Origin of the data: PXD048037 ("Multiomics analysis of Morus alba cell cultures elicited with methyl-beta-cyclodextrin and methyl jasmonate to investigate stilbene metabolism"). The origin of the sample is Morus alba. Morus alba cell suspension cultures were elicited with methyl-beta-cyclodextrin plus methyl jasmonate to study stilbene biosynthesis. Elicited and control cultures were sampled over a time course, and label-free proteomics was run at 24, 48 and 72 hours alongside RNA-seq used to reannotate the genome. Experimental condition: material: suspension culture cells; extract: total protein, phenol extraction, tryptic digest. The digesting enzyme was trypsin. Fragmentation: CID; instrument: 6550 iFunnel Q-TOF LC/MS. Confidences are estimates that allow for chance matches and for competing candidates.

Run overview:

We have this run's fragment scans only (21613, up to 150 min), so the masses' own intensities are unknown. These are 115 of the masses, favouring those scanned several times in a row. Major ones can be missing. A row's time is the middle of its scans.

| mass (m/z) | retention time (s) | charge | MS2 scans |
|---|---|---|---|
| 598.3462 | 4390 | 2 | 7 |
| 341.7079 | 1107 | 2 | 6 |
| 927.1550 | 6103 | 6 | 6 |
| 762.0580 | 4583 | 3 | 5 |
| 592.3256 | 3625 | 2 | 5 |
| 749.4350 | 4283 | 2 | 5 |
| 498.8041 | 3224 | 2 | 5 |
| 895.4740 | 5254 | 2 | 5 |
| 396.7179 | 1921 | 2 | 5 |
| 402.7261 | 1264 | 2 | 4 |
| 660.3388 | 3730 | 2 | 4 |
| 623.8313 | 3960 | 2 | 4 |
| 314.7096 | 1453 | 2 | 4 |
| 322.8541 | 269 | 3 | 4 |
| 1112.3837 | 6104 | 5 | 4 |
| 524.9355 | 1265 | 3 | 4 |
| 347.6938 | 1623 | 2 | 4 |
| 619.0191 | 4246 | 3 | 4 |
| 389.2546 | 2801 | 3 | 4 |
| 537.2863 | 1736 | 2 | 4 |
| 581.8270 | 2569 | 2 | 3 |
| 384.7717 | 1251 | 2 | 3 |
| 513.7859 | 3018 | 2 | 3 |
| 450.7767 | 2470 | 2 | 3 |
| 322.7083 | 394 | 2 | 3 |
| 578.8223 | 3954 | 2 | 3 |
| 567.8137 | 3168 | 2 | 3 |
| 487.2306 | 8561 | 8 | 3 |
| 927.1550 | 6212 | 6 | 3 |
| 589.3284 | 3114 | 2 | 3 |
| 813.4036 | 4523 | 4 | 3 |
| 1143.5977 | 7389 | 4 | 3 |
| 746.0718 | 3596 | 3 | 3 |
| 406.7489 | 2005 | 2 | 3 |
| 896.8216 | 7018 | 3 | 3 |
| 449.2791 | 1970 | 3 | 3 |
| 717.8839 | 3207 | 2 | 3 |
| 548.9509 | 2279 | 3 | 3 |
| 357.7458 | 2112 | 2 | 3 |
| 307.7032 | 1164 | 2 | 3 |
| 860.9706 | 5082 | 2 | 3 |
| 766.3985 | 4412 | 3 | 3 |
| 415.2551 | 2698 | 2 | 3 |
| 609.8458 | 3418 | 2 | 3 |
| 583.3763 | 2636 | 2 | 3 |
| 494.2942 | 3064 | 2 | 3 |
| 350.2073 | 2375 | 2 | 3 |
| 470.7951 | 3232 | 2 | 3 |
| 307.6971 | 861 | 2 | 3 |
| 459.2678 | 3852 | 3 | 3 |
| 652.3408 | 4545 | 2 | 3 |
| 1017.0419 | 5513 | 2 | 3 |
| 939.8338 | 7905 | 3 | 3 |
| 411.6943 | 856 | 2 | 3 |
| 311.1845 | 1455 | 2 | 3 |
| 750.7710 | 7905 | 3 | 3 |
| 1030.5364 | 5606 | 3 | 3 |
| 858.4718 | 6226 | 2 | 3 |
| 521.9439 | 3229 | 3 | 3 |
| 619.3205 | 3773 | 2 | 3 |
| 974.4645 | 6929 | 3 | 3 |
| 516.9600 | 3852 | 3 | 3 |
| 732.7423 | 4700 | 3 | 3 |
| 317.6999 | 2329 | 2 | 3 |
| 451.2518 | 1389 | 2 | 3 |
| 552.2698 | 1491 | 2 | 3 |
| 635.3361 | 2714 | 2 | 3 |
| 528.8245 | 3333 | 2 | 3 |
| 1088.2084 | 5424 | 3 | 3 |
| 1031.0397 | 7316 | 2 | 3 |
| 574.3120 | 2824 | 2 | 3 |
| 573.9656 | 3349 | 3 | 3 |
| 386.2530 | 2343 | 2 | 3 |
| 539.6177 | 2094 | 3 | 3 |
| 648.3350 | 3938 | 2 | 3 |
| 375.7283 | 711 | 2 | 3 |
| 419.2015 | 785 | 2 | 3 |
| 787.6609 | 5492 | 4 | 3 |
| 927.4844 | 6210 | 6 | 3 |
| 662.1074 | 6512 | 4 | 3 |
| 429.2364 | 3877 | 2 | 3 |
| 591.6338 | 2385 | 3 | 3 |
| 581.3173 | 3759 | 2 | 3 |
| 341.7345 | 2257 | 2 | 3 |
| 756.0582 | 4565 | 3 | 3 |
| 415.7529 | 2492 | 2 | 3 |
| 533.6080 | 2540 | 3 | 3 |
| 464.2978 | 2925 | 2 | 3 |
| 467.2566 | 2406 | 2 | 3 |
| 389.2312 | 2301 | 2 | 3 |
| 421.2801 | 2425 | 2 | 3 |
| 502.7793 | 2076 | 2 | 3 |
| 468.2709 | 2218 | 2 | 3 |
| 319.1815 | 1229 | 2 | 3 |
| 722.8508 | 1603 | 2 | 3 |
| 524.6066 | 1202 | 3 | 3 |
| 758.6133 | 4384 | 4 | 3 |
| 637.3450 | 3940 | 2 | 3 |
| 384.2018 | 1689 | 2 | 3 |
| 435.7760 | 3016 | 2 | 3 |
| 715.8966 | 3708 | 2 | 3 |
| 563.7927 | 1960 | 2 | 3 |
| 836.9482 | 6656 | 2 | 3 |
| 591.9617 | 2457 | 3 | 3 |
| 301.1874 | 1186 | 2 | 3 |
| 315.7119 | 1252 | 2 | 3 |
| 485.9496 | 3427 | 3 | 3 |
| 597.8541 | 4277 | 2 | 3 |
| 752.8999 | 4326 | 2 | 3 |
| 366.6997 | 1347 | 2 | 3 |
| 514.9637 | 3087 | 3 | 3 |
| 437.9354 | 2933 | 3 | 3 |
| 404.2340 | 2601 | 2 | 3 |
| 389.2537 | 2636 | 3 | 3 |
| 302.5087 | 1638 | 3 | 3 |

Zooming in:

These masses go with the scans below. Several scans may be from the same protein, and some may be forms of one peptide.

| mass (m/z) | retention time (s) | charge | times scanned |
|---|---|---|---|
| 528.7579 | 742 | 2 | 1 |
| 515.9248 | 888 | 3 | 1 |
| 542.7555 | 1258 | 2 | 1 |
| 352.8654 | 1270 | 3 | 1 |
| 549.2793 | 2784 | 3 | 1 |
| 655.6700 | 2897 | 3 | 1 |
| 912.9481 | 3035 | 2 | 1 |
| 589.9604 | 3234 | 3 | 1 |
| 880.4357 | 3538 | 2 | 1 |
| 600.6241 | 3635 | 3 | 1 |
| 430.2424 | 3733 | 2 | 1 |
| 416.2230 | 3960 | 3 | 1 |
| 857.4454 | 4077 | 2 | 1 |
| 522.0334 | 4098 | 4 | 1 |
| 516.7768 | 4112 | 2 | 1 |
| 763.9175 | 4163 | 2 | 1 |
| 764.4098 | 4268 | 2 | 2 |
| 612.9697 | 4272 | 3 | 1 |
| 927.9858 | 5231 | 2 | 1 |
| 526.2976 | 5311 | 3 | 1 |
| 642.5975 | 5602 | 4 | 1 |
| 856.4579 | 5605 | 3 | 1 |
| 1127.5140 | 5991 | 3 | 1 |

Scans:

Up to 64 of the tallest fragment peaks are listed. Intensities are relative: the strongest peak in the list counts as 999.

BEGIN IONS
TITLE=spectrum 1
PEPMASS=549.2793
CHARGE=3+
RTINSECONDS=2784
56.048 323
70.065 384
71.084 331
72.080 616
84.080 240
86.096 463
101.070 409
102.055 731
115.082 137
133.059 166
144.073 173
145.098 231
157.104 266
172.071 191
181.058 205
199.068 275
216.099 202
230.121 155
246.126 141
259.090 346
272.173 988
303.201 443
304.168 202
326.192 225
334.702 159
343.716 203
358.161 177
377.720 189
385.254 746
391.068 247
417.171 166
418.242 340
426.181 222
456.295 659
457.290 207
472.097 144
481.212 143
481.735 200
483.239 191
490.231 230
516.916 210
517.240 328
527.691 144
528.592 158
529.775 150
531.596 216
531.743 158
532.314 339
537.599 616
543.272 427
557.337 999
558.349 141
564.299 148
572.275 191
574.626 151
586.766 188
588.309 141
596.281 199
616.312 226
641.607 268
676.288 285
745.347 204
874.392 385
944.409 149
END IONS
Fragment ions:
70.065 imm(P)
72.080 imm(V)
86.096 imm(L/I)
101.070 imm(Q)
102.055 imm(E)
272.173 y2+
304.168 internal GFV
358.161 internal VEE
377.720 y7-H2O++
385.254 y3+
456.295 y4+
517.240 b5+
543.272 prec-H2O+++
557.337 y5+
588.309 a6+
616.312 b6+
745.347 b7+
874.392 b8+
944.409 b9-NH3+
Assignment: PTNGFVEESQTAIPR (0.99)

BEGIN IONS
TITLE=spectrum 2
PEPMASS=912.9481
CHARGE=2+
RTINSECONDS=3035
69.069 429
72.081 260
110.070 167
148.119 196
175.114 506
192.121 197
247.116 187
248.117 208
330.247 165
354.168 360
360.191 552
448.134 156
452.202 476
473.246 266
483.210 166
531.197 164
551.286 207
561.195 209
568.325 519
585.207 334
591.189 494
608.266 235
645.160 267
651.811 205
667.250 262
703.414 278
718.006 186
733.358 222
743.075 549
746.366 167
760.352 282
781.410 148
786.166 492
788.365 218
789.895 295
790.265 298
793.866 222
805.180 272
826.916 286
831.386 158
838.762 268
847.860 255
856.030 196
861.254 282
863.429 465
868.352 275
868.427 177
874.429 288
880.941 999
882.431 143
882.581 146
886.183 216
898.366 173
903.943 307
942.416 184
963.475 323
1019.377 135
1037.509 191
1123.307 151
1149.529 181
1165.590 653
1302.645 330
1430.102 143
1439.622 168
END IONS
Fragment ions:
72.081 imm(V)
110.070 imm(H)
360.191 b3+
651.811 y12++
733.358 y13++
760.352 b14-H2O++
788.365 b6+
789.895 y14++
863.429 y15++
903.943 prec-H2O++
963.475 y9-NH3+
1037.509 y10+
1165.590 y11+
1302.645 y12+
Assignment: VM(ox)LYHQGC(cam)FAGGTVLR (0.90)

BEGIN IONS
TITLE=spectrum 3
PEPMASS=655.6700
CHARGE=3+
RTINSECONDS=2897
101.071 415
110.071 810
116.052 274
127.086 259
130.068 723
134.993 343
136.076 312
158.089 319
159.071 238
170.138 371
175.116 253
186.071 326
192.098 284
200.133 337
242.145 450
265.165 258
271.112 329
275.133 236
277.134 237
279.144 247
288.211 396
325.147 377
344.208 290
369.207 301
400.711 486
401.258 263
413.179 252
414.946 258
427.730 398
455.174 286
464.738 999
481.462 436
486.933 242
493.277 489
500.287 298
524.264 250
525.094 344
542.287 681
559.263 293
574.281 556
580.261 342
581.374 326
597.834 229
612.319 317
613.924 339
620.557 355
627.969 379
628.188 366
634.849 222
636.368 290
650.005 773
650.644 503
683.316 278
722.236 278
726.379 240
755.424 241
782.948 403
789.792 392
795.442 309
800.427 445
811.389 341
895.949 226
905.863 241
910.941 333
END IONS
Fragment ions:
101.071 imm(Q)
110.071 imm(H)
136.076 imm(Y)
158.089 y1-NH3+
175.116 y1+
242.145 b4-NH3++
369.207 b3-H2O+
400.711 b6++
464.738 b7++
500.287 b4+
574.281 y11-H2O++
650.005 prec-NH3+++
800.427 b6+
895.949 b16++
Assignment: RVMLYHQGC(cam)FAGGTVLR (0.60)

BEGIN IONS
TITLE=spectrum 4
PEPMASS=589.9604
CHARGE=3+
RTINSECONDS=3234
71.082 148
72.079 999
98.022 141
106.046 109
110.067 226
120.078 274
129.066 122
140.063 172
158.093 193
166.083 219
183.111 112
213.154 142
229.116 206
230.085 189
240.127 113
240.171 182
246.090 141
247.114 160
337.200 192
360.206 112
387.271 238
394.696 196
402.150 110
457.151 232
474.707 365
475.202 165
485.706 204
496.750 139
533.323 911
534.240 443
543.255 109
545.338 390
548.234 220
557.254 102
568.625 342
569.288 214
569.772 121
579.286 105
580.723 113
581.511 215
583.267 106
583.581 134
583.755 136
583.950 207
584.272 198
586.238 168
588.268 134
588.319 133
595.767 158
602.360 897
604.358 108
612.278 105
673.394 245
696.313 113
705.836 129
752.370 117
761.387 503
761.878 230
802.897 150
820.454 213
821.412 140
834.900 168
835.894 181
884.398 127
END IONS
Fragment ions:
72.079 imm(V)
158.093 y1-NH3+
183.111 b2-CH4SO+
247.114 b2+
337.200 y7++
387.271 y3+
394.696 b6++
474.707 b8++
545.338 y5+
548.234 b9++
568.625 prec-CH4SO+++
583.755 b10++
583.950 prec-H2O+++
602.360 y6+
612.278 b11++
673.394 y7+
752.370 y14-H2O++
761.387 y14++
802.897 y15-CH4SO++
820.454 y8+
834.900 y15++
Assignment: VM(ox)LYHQGCFAGGTVLR (0.99)

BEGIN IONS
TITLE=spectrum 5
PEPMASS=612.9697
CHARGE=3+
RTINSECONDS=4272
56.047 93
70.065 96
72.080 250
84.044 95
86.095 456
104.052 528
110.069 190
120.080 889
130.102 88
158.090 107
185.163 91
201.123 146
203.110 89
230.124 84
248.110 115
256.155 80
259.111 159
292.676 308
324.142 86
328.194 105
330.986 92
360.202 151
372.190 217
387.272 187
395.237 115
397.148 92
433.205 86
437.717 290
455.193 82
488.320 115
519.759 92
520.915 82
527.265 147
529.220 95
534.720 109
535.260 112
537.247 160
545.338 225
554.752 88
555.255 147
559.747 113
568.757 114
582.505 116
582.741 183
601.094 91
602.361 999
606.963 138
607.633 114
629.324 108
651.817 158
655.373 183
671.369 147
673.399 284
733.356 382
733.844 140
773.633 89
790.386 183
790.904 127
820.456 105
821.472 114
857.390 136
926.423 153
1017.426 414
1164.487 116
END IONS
Against scan 2, the neutral mass is about 12.01 Da heavier. The peaks in common include scan 2's y12++ and y13++. Moved by the same mass: that scan's b3+ to 372.190.
Fragment ions:
72.080 imm(V)
84.044 imm(Q-NH3)
86.095 imm(L/I)
104.052 imm(M)
110.069 imm(H)
120.080 imm(F)
158.090 y1-NH3+
201.123 internal TV
259.111 b2+
292.676 y6-H2O++
328.194 y7-H2O++
372.190 b3+
387.272 y3+
488.320 y4+
535.260 b4+
545.338 y5+
582.741 b9++
602.361 y6+
606.963 prec-H2O+++
651.817 y12++
673.399 y7+
733.356 y13++
820.456 y8+
857.390 b7+
1017.426 b8+
1164.487 b9+
Assignment: (fo)-VMLYHQGC(cam)FAGGTVLR (0.85)

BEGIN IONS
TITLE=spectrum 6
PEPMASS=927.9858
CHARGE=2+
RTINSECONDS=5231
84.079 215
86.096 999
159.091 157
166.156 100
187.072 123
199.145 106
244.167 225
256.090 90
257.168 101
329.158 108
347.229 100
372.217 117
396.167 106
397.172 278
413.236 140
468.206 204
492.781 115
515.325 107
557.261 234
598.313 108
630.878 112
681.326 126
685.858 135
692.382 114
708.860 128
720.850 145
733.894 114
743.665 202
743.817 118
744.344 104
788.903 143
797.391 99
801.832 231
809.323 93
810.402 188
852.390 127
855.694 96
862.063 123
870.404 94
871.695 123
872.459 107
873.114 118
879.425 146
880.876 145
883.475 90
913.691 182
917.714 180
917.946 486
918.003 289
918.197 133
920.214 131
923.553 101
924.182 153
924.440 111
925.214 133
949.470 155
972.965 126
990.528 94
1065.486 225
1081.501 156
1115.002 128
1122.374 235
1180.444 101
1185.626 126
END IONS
Fragment ions:
86.096 imm(L/I)
159.091 imm(W)
244.167 y2+
372.217 y3+
397.172 b4-H2O+
468.206 b5-H2O+
557.261 b6+
797.391 b15-H2O++
870.404 b9+
872.459 y7+
1185.626 y10+
Assignment: (fo)-LGESAAIEALKEWGQPK (0.20) / (fo)-LGESAAIEAIKEWGQPK (0.20)

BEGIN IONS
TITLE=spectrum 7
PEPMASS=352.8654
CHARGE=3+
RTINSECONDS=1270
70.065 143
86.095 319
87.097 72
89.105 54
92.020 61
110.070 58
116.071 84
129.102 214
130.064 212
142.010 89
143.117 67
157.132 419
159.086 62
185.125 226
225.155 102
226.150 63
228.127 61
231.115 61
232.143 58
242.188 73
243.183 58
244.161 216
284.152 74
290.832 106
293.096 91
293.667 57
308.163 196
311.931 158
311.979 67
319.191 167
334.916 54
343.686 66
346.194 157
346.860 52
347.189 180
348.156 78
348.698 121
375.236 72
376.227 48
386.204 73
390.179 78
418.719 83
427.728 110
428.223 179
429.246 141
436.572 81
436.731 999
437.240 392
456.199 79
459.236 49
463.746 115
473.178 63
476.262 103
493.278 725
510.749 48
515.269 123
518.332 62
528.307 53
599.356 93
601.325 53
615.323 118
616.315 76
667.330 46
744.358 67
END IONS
Fragment ions:
70.065 imm(P)
86.095 imm(L/I)
129.102 y1-H2O+
157.132 a2+
185.125 b2+
244.161 y2+
308.163 y5++
346.860 prec-H2O+++
347.189 prec-NH3+++
427.728 y7-H2O++
428.223 y7-NH3++
429.246 y4+
436.731 y7++
493.278 y8++
615.323 y5+
744.358 y6+
Assignment: ALKEWGQPK (0.50) / AIKEWGQPK (0.50)

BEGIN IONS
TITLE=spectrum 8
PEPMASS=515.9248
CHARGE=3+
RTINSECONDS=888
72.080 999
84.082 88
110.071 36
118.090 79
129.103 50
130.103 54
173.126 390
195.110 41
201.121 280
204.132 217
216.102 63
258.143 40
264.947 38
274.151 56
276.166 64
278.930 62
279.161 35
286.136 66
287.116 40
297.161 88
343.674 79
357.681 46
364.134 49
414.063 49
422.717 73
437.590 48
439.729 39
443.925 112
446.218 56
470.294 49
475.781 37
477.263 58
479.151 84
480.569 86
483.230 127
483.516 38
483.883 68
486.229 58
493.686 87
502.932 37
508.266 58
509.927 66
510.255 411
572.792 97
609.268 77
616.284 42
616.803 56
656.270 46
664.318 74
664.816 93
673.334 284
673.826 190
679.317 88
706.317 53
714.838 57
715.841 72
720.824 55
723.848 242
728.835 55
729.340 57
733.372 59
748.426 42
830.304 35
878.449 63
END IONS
Fragment ions:
72.080 imm(V)
84.082 imm(K-NH3)
110.071 imm(H)
129.103 y1-H2O+
173.126 a2+
201.121 b2+
258.143 y2-H2O+
297.161 b3-H2O+
439.729 y7++
508.266 y8++
509.927 prec-H2O+++
510.255 prec-NH3+++
572.792 y9++
664.318 y11-H2O++
664.816 y11-NH3++
673.334 y11++
714.838 y12-H2O++
723.848 y12++
878.449 y7+
Assignment: VTNSEHMTELKEK (0.90)

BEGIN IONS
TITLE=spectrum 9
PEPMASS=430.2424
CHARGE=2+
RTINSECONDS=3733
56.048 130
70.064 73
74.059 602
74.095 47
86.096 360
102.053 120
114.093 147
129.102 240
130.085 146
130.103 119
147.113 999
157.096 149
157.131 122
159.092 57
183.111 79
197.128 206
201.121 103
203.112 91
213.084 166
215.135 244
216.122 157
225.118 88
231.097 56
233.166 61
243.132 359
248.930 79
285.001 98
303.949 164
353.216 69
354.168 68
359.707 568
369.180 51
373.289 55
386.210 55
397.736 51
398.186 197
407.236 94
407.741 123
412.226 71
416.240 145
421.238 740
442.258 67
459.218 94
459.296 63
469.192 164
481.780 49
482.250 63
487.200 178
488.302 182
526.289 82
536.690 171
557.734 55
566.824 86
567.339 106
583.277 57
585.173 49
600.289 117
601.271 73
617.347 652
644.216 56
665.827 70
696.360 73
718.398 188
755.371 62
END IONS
Fragment ions:
74.059 imm(T)
86.096 imm(L/I)
114.093 a1+
129.102 y1-H2O+
130.085 y1-NH3+
147.113 y1+
213.084 internal TE-H2O
215.135 a2+
231.097 internal TE
243.132 b2+
354.168 b3-H2O+
359.707 y6++
421.238 prec-H2O++
469.192 b4-H2O+
487.200 b4+
488.302 y4+
600.289 b5+
617.347 y5+
718.398 y6+
Assignment: (fo)-LTEDILK (0.80)

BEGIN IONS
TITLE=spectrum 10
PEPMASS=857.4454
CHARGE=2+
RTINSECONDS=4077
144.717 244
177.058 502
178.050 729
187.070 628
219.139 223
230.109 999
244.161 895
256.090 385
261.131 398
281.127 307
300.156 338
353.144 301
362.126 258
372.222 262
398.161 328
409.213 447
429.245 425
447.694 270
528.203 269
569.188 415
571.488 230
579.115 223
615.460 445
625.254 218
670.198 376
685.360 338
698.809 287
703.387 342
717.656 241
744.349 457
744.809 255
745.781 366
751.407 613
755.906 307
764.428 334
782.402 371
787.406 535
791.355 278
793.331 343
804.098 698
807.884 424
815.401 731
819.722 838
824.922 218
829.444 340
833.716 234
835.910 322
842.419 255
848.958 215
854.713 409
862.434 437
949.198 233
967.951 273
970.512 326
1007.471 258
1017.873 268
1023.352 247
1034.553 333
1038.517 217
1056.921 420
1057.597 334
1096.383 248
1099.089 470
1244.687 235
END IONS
Fragment ions:
187.070 b2+
256.090 b3-H2O+
372.222 y3+
398.161 b5-H2O+
429.245 y4+
755.906 y14-NH3++
842.419 b9+
970.512 b10+
Assignment: GESAAIEALKEWGQPK (0.20) / GESAAIEAIKEWGQPK (0.20)

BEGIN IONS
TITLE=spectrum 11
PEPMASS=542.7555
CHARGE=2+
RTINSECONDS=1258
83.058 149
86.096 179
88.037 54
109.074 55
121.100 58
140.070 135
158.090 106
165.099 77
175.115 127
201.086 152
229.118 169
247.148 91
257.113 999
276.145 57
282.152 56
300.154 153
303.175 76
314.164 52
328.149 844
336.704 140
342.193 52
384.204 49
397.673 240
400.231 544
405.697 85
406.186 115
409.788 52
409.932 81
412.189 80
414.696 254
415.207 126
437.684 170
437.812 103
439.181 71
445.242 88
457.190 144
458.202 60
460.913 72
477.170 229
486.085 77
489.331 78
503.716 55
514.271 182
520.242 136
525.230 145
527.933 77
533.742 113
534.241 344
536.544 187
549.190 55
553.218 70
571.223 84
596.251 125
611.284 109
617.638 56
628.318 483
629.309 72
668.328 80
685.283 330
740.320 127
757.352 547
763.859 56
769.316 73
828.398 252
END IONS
Fragment ions:
86.096 imm(L/I)
158.090 y1-NH3+
201.086 internal AE
229.118 a2+
257.113 b2+
300.154 a3+
303.175 y3+
328.149 b3+
400.231 y4+
405.697 y8-H2O++
406.186 y8-NH3++
414.696 y8++
439.181 b4-H2O+
457.190 b4+
514.271 y5+
533.742 prec-H2O++
534.241 prec-NH3++
553.218 b5-H2O+
611.284 y6-NH3+
628.318 y6+
685.283 b6+
740.320 y7-NH3+
757.352 y7+
828.398 y8+
Assignment: (fo)-DLAENNPGAR (0.90)

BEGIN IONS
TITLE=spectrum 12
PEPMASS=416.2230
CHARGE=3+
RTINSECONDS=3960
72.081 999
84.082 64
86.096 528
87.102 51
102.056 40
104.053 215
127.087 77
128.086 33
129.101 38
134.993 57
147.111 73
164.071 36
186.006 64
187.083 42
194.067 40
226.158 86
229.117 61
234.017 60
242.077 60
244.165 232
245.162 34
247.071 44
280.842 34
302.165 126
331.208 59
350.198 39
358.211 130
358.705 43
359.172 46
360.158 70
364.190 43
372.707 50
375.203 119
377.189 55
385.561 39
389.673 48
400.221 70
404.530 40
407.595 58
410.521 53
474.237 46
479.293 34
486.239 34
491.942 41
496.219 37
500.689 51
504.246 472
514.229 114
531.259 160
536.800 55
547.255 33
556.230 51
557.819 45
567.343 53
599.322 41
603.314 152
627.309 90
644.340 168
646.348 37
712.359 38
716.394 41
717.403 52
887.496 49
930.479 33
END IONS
Fragment ions:
72.081 imm(V)
86.096 imm(L/I)
104.053 imm(M)
129.101 y1-H2O+
147.111 y1+
229.117 internal DL
244.165 y2+
247.071 b2+
302.165 y5++
350.198 y6-NH3++
358.705 y6++
360.158 b3+
375.203 y3+
486.239 y4-H2O+
504.246 y4+
514.229 b4-NH3+
531.259 b4+
603.314 y5+
627.309 b5-NH3+
644.340 b5+
716.394 y6+
887.496 y7+
Assignment: MDLK(carb)IVEMPK (0.45) / MDLK(carb)LVEMPK (0.45)

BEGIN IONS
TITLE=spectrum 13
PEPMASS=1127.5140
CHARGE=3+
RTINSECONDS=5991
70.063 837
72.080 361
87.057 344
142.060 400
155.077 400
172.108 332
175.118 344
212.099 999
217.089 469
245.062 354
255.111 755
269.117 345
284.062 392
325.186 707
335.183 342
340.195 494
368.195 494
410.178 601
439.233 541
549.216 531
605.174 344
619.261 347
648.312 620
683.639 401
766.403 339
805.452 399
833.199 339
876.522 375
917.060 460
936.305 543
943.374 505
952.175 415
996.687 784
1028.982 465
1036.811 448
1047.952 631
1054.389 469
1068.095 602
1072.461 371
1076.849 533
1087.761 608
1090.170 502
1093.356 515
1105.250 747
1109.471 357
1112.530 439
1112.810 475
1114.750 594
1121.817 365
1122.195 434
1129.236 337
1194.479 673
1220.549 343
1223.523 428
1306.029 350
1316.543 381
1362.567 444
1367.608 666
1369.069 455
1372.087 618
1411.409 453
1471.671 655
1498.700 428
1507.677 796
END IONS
Fragment ions: nothing assigned
Assignment: unknown

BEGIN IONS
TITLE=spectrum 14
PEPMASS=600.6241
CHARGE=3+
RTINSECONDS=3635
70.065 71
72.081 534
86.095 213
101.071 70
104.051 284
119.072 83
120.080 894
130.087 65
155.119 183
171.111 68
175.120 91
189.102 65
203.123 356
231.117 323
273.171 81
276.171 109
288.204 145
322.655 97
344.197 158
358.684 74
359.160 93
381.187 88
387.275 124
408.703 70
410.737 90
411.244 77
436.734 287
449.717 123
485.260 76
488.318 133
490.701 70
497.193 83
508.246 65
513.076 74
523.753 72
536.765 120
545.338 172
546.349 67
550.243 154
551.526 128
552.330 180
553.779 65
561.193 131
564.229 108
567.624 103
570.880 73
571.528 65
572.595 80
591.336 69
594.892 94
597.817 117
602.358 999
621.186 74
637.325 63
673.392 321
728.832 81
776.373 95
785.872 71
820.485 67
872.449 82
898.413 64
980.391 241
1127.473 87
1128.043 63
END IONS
Against scan 4, the neutral mass is about 31.99 Da heavier. Shared peaks include that scan's y3+, y5+, y6+ and y7+. Moved by the same mass, divided by the ion's charge: that scan's b8++ to 490.701, b9++ to 564.229.
Fragment ions:
72.081 imm(V)
86.095 imm(L/I)
101.071 imm(Q)
104.051 imm(M)
120.080 imm(F)
175.120 y1+
203.123 a2+
231.117 b2+
273.171 y5++
288.204 y2+
344.197 b3+
387.275 y3+
410.737 y8++
488.318 y4+
490.701 b8++
545.338 y5+
564.229 b9++
602.358 y6+
673.392 y7+
728.832 y13++
776.373 y14-H2O++
980.391 b8+
1127.473 b9+
Assignment: VMLYHQGC(triox)FAGGTVLR (0.85)

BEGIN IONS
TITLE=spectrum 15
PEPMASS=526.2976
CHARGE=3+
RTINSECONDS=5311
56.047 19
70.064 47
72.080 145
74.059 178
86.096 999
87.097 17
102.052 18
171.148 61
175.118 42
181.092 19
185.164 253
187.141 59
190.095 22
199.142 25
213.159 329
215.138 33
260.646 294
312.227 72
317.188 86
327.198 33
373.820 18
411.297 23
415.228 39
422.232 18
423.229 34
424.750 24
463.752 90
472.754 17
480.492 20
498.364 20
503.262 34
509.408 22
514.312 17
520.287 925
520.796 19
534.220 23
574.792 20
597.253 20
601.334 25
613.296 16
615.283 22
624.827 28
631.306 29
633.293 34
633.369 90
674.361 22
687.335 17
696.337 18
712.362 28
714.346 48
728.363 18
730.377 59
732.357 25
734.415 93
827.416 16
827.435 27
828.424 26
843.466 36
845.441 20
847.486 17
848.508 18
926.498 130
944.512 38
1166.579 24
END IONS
Fragment ions:
70.064 imm(P)
72.080 imm(V)
74.059 imm(T)
86.096 imm(L/I)
171.148 internal VV-CO
175.118 y1+
185.164 a2+
187.141 internal LT-CO
199.142 internal VV
213.159 b2+
215.138 internal LT
260.646 y4++
312.227 b3+
317.188 y5++
411.297 b4+
423.229 y3+
503.262 y4-NH3+
520.287 y4+
574.792 y10-H2O++
601.334 b6+
633.369 y5+
712.362 b7-H2O+
730.377 b7+
734.415 y6+
843.466 b8+
926.498 b9-H2O+
944.512 b9+
1166.579 y10+
Assignment: VLVVCSELTIPTFR (0.99)

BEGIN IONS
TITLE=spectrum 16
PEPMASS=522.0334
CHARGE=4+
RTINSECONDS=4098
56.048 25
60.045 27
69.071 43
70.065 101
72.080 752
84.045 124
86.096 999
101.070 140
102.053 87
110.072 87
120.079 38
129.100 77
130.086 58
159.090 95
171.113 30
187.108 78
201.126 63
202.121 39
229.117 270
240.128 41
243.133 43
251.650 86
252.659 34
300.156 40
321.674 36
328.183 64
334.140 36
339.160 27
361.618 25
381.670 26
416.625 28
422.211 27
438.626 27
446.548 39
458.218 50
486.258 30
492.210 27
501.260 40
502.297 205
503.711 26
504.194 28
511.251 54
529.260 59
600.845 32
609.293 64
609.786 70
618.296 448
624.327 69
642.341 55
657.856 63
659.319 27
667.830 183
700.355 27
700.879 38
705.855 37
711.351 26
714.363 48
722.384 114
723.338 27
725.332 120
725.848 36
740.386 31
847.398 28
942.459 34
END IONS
Fragment ions:
60.045 imm(S)
70.065 imm(P)
84.045 imm(E-H2O)
86.096 imm(L/I)
101.070 imm(Q)
130.086 y1-NH3+
159.090 imm(W)
171.113 b2+
251.650 y4++
300.156 b3+
458.218 b5+
502.297 y4+
511.251 b6-H2O+
529.260 b6+
624.327 b7-H2O+
642.341 b7+
657.856 y11++
722.384 y12++
Assignment: LGESAAIEALKEWGQPK(carb)SK (0.20) / LGESAAIEAIKEWGQPK(carb)SK (0.20)

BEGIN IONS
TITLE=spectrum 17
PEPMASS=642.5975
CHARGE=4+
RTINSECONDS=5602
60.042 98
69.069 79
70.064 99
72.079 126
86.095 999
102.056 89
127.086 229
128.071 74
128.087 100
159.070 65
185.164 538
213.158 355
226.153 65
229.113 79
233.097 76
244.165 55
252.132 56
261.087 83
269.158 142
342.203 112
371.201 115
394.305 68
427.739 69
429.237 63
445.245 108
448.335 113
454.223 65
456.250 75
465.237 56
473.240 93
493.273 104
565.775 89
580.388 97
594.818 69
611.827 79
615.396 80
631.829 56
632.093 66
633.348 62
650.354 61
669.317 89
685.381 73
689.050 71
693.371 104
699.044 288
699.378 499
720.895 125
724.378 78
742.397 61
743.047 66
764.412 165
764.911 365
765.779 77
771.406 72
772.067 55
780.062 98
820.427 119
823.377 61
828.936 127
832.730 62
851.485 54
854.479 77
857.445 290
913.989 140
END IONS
Fragment ions:
70.064 imm(P)
72.079 imm(V)
86.095 imm(L/I)
102.056 imm(E)
185.164 a2+
213.158 b2+
226.153 y2-H2O+
244.165 y2+
269.158 internal PK(carb)
342.203 b3+
371.201 b6++
427.739 b7++
445.245 a4+
456.250 b8++
473.240 b4+
493.273 y8++
685.381 y12++
699.044 y19+++
699.378 y19+++ isotope
720.895 y13++
724.378 b6-NH3+
764.412 y14++
820.427 y15-NH3++
828.936 y15++
854.479 b7+
857.445 y16++
913.989 y17++
Assignment: IVEMPK(carb)LGESAAIEALKEWGQPK (0.45) / LVEMPK(carb)LGESAAIEAIKEWGQPK (0.45)

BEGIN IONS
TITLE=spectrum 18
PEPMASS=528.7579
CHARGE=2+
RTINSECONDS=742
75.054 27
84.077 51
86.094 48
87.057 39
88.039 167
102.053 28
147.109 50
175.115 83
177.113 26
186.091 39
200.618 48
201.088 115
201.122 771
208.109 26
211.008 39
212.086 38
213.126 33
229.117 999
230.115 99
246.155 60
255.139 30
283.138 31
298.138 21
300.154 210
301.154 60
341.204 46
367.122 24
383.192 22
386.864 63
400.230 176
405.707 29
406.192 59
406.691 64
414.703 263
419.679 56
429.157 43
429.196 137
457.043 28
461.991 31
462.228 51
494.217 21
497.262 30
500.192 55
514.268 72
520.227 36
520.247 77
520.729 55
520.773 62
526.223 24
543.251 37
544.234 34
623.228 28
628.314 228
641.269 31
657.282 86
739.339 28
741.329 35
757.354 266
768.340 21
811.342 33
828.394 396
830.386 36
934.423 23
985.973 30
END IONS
Against scan 11, the neutral mass is about 28.00 Da lighter. Recurring here: that scan's y4+, y5+, y6+, y7+, y8+ and y8++. Shifted by that mass: that scan's b2+ to 229.117, b3+ to 300.154, b4+ to 429.196, b6+ to 657.282.
Fragment ions:
86.094 imm(L/I)
88.039 a1+
102.053 imm(E)
201.088 internal AE
201.122 a2+
229.117 b2+
246.155 y2+
300.154 b3+
400.230 y4+
406.192 y8-NH3++
414.703 y8++
429.196 b4+
514.268 y5+
520.247 prec-NH3++
628.314 y6+
657.282 b6+
739.339 y7-H2O+
757.354 y7+
828.394 y8+
Assignment: DLAENNPGAR (0.99)

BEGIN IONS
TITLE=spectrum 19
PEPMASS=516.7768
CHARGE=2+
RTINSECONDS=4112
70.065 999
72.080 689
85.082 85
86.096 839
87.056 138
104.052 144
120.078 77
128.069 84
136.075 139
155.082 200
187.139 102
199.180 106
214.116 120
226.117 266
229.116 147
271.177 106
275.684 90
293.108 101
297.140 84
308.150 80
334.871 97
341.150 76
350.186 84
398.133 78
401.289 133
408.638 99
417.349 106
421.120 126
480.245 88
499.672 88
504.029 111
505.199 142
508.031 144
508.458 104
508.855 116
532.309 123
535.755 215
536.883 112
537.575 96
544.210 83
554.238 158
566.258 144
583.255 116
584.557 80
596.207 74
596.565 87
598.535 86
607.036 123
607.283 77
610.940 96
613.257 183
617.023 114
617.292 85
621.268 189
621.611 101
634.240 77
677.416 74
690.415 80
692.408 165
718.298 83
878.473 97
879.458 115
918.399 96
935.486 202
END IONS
Fragment ions:
70.065 imm(P)
86.096 imm(L/I)
136.075 imm(Y)
155.082 b2+
226.117 b3+
271.177 y2-NH3+
341.150 b4+
401.289 y3+
692.408 y5+
878.473 y7+
935.486 y8+
Assignment: PGADYQLIR (0.98)

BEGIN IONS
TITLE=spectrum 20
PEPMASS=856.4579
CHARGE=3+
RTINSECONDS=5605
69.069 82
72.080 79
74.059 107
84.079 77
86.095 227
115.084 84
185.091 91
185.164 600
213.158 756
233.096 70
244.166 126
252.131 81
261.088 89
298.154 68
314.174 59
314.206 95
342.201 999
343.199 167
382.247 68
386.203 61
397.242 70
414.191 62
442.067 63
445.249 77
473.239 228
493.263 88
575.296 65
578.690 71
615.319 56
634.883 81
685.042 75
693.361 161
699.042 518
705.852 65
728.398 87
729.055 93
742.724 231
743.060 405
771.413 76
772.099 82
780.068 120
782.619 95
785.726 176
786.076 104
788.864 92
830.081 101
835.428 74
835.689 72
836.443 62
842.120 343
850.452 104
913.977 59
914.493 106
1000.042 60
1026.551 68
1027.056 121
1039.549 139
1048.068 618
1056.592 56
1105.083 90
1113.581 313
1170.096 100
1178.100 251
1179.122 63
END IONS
Fragment ions:
72.080 imm(V)
74.059 y1++
84.079 imm(K-NH3)
86.095 imm(L/I)
185.164 a2+
213.158 b2+
233.096 internal EM-CO
244.166 y2+
261.088 internal EM
314.206 a3+
342.201 b3+
445.249 a4+
473.239 b4+
615.319 y5+
742.724 y20+++
743.060 y20+++ isotope
850.452 prec-H2O+++
913.977 y17++
1039.549 y9-NH3+
1048.068 y19++
1056.592 y9+
1105.083 y20-NH3++
1113.581 y20++
1178.100 y21++
Assignment: IVEMPK(carb)LGESAAIEALKEWGQPK (0.20) / LVEMPK(carb)LGESAAIEAIKEWGQPK (0.20)

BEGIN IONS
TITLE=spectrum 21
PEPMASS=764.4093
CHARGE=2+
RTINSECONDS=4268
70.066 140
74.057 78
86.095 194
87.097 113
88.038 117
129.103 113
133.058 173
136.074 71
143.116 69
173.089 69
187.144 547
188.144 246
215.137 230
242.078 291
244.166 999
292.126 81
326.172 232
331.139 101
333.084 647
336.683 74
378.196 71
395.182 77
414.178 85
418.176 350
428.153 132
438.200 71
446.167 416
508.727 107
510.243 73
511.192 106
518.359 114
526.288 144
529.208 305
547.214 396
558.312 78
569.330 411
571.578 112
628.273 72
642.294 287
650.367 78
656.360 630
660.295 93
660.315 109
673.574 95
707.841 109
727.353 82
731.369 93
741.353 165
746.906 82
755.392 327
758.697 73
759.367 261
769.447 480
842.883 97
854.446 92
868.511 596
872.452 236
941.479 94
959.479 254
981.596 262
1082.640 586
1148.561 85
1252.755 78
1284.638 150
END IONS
Fragment ions:
70.066 imm(P)
86.095 imm(L/I)
88.038 a1+
129.103 y1-H2O+
187.144 internal LT-CO
215.137 internal LT
244.166 y2+
326.172 internal PEV
333.084 b3+
418.176 a4+
428.153 b4-H2O+
446.167 b4+
529.208 b5-H2O+
547.214 b5+
569.330 y5+
642.294 b6-H2O+
656.360 y6+
660.295 b6+
731.369 a7+
741.353 b7-H2O+
755.392 prec-H2O++
759.367 b7+
769.447 y7+
854.446 b8-H2O+
868.511 y8+
872.452 b8+
941.479 b9-H2O+
959.479 b9+
981.596 y9+
1082.640 y10+
1252.755 y12+
1284.638 b12+
Assignment: DC(cam)GLTIVLSPEVPK (0.99)

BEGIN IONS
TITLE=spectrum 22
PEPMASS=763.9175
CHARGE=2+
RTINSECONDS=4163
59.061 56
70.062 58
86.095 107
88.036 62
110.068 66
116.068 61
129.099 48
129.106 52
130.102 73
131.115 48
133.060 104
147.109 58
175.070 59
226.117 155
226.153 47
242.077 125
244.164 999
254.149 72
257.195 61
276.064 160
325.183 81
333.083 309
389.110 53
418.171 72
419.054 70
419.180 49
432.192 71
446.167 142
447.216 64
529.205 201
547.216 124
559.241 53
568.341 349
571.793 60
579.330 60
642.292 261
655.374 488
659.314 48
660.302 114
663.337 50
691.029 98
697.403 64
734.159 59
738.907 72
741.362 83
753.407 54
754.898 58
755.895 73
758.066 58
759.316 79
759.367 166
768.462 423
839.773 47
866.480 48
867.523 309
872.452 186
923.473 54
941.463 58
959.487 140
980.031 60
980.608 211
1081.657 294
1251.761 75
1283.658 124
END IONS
Fragment ions:
86.095 imm(L/I)
226.117 internal PQ
226.153 y2-H2O+
244.164 y2+
276.064 b2+
325.183 internal PQV
333.083 b3+
418.171 a4+
432.192 internal C(cam)GLT
446.167 b4+
529.205 b5-H2O+
547.216 b5+
568.341 y5+
642.292 b6-H2O+
655.374 y6+
660.302 b6+
697.403 y13-H2O++
741.362 b7-H2O+
754.898 prec-H2O++
759.367 b7+
768.462 y7+
867.523 y8+
872.452 b8+
941.463 b9-H2O+
959.487 b9+
980.608 y9+
1081.657 y10+
1251.761 y12+
1283.658 b12+
Assignment: DC(cam)GLTIVLSPQVPK (0.99)

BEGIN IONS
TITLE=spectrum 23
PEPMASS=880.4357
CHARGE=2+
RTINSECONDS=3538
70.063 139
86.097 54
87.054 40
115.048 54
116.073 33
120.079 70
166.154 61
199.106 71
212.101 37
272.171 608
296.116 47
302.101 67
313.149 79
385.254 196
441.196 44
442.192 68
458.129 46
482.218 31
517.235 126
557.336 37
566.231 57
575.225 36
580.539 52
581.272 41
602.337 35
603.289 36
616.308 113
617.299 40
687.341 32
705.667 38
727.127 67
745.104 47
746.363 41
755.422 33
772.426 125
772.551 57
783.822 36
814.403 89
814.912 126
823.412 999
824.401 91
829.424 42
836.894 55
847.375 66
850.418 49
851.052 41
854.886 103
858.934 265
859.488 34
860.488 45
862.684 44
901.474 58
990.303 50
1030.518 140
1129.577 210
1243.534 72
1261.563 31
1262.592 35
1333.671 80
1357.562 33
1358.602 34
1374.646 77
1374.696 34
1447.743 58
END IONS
Against scan 1, this peptide measures about 114.04 Da heavier. Shared peaks include scan 1's y2+, y3+ and y5+.
Fragment ions:
70.063 imm(P)
86.097 imm(L/I)
87.054 a1+
115.048 b1+
120.079 imm(F)
199.106 internal PT
212.101 b2+
272.171 y2+
313.149 b3+
385.254 y3+
517.235 internal PTNGF
557.336 y5+
616.308 internal PTNGFV
772.426 y7+
814.403 y15-H2O++
814.912 y15-NH3++
823.412 y15++
901.474 y8+
1030.518 y9+
1129.577 y10+
1333.671 y12+
1358.602 b13-NH3+
1447.743 y13+
Assignment: (carb)-APTNGFVEESQTAIPR (0.90)

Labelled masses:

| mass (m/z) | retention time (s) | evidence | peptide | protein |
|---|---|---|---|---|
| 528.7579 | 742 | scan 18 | DLAENNPGAR | CHS3 |
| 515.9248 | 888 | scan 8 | VTNSEHMTELKEK | CHS3 |
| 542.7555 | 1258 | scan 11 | (fo)-DLAENNPGAR | CHS3 |
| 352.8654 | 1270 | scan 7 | ALKEWGQPK (I or L uncertain) | CHS3 |
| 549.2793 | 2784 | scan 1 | PTNGFVEESQTAIPR | CHS3 |
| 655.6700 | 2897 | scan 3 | RVMLYHQGC(cam)FAGGTVLR (uncertain) | CHS3, if the peptide is right |
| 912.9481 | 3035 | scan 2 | VM(ox)LYHQGC(cam)FAGGTVLR | CHS3 |
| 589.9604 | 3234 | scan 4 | VM(ox)LYHQGCFAGGTVLR | CHS3 |
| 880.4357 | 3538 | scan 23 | (carb)-APTNGFVEESQTAIPR | CHS3 |
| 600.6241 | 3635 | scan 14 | VMLYHQGC(triox)FAGGTVLR | CHS3 |
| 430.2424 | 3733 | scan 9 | (fo)-LTEDILK (uncertain) | CHS3, if the peptide is right |
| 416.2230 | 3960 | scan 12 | MDLK(carb)IVEMPK (I or L uncertain) | CHS3 |
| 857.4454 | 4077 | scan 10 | GESAAIEALKEWGQPK (only a guess) | CHS3, if the peptide is right |
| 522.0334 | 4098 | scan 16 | LGESAAIEALKEWGQPK(carb)SK (only a guess) | CHS3, if the peptide is right |
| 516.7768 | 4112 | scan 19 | PGADYQLIR | CHS3 |
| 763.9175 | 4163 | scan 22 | DC(cam)GLTIVLSPQVPK | a variant or close relative of CHS3 |
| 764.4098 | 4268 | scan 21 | DC(cam)GLTIVLSPEVPK | a variant or close relative of CHS3 |
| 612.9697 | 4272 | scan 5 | (fo)-VMLYHQGC(cam)FAGGTVLR | CHS3 |
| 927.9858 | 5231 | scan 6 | (fo)-LGESAAIEALKEWGQPK (only a guess) | CHS3, if the peptide is right |
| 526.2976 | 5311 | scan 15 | VLVVCSELTIPTFR | CHS3 |
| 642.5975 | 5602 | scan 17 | IVEMPK(carb)LGESAAIEALKEWGQPK (I or L uncertain) | CHS3 |
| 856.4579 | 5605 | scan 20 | IVEMPK(carb)LGESAAIEALKEWGQPK (only a guess) | CHS3, if the peptide is right |
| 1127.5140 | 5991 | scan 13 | not assigned | - |

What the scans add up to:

- Scans 1, 2, 4, 5, 7, 8, 11, 12, 14, 15, 17, 18, 19, 21, 22 and 23: 12 peptides of Chalcone synthase 3 (CHS3, A0A0M3STX2, Morus alba) or of its close relatives. Scans 3, 6, 9, 10, 16 and 20 may belong here too.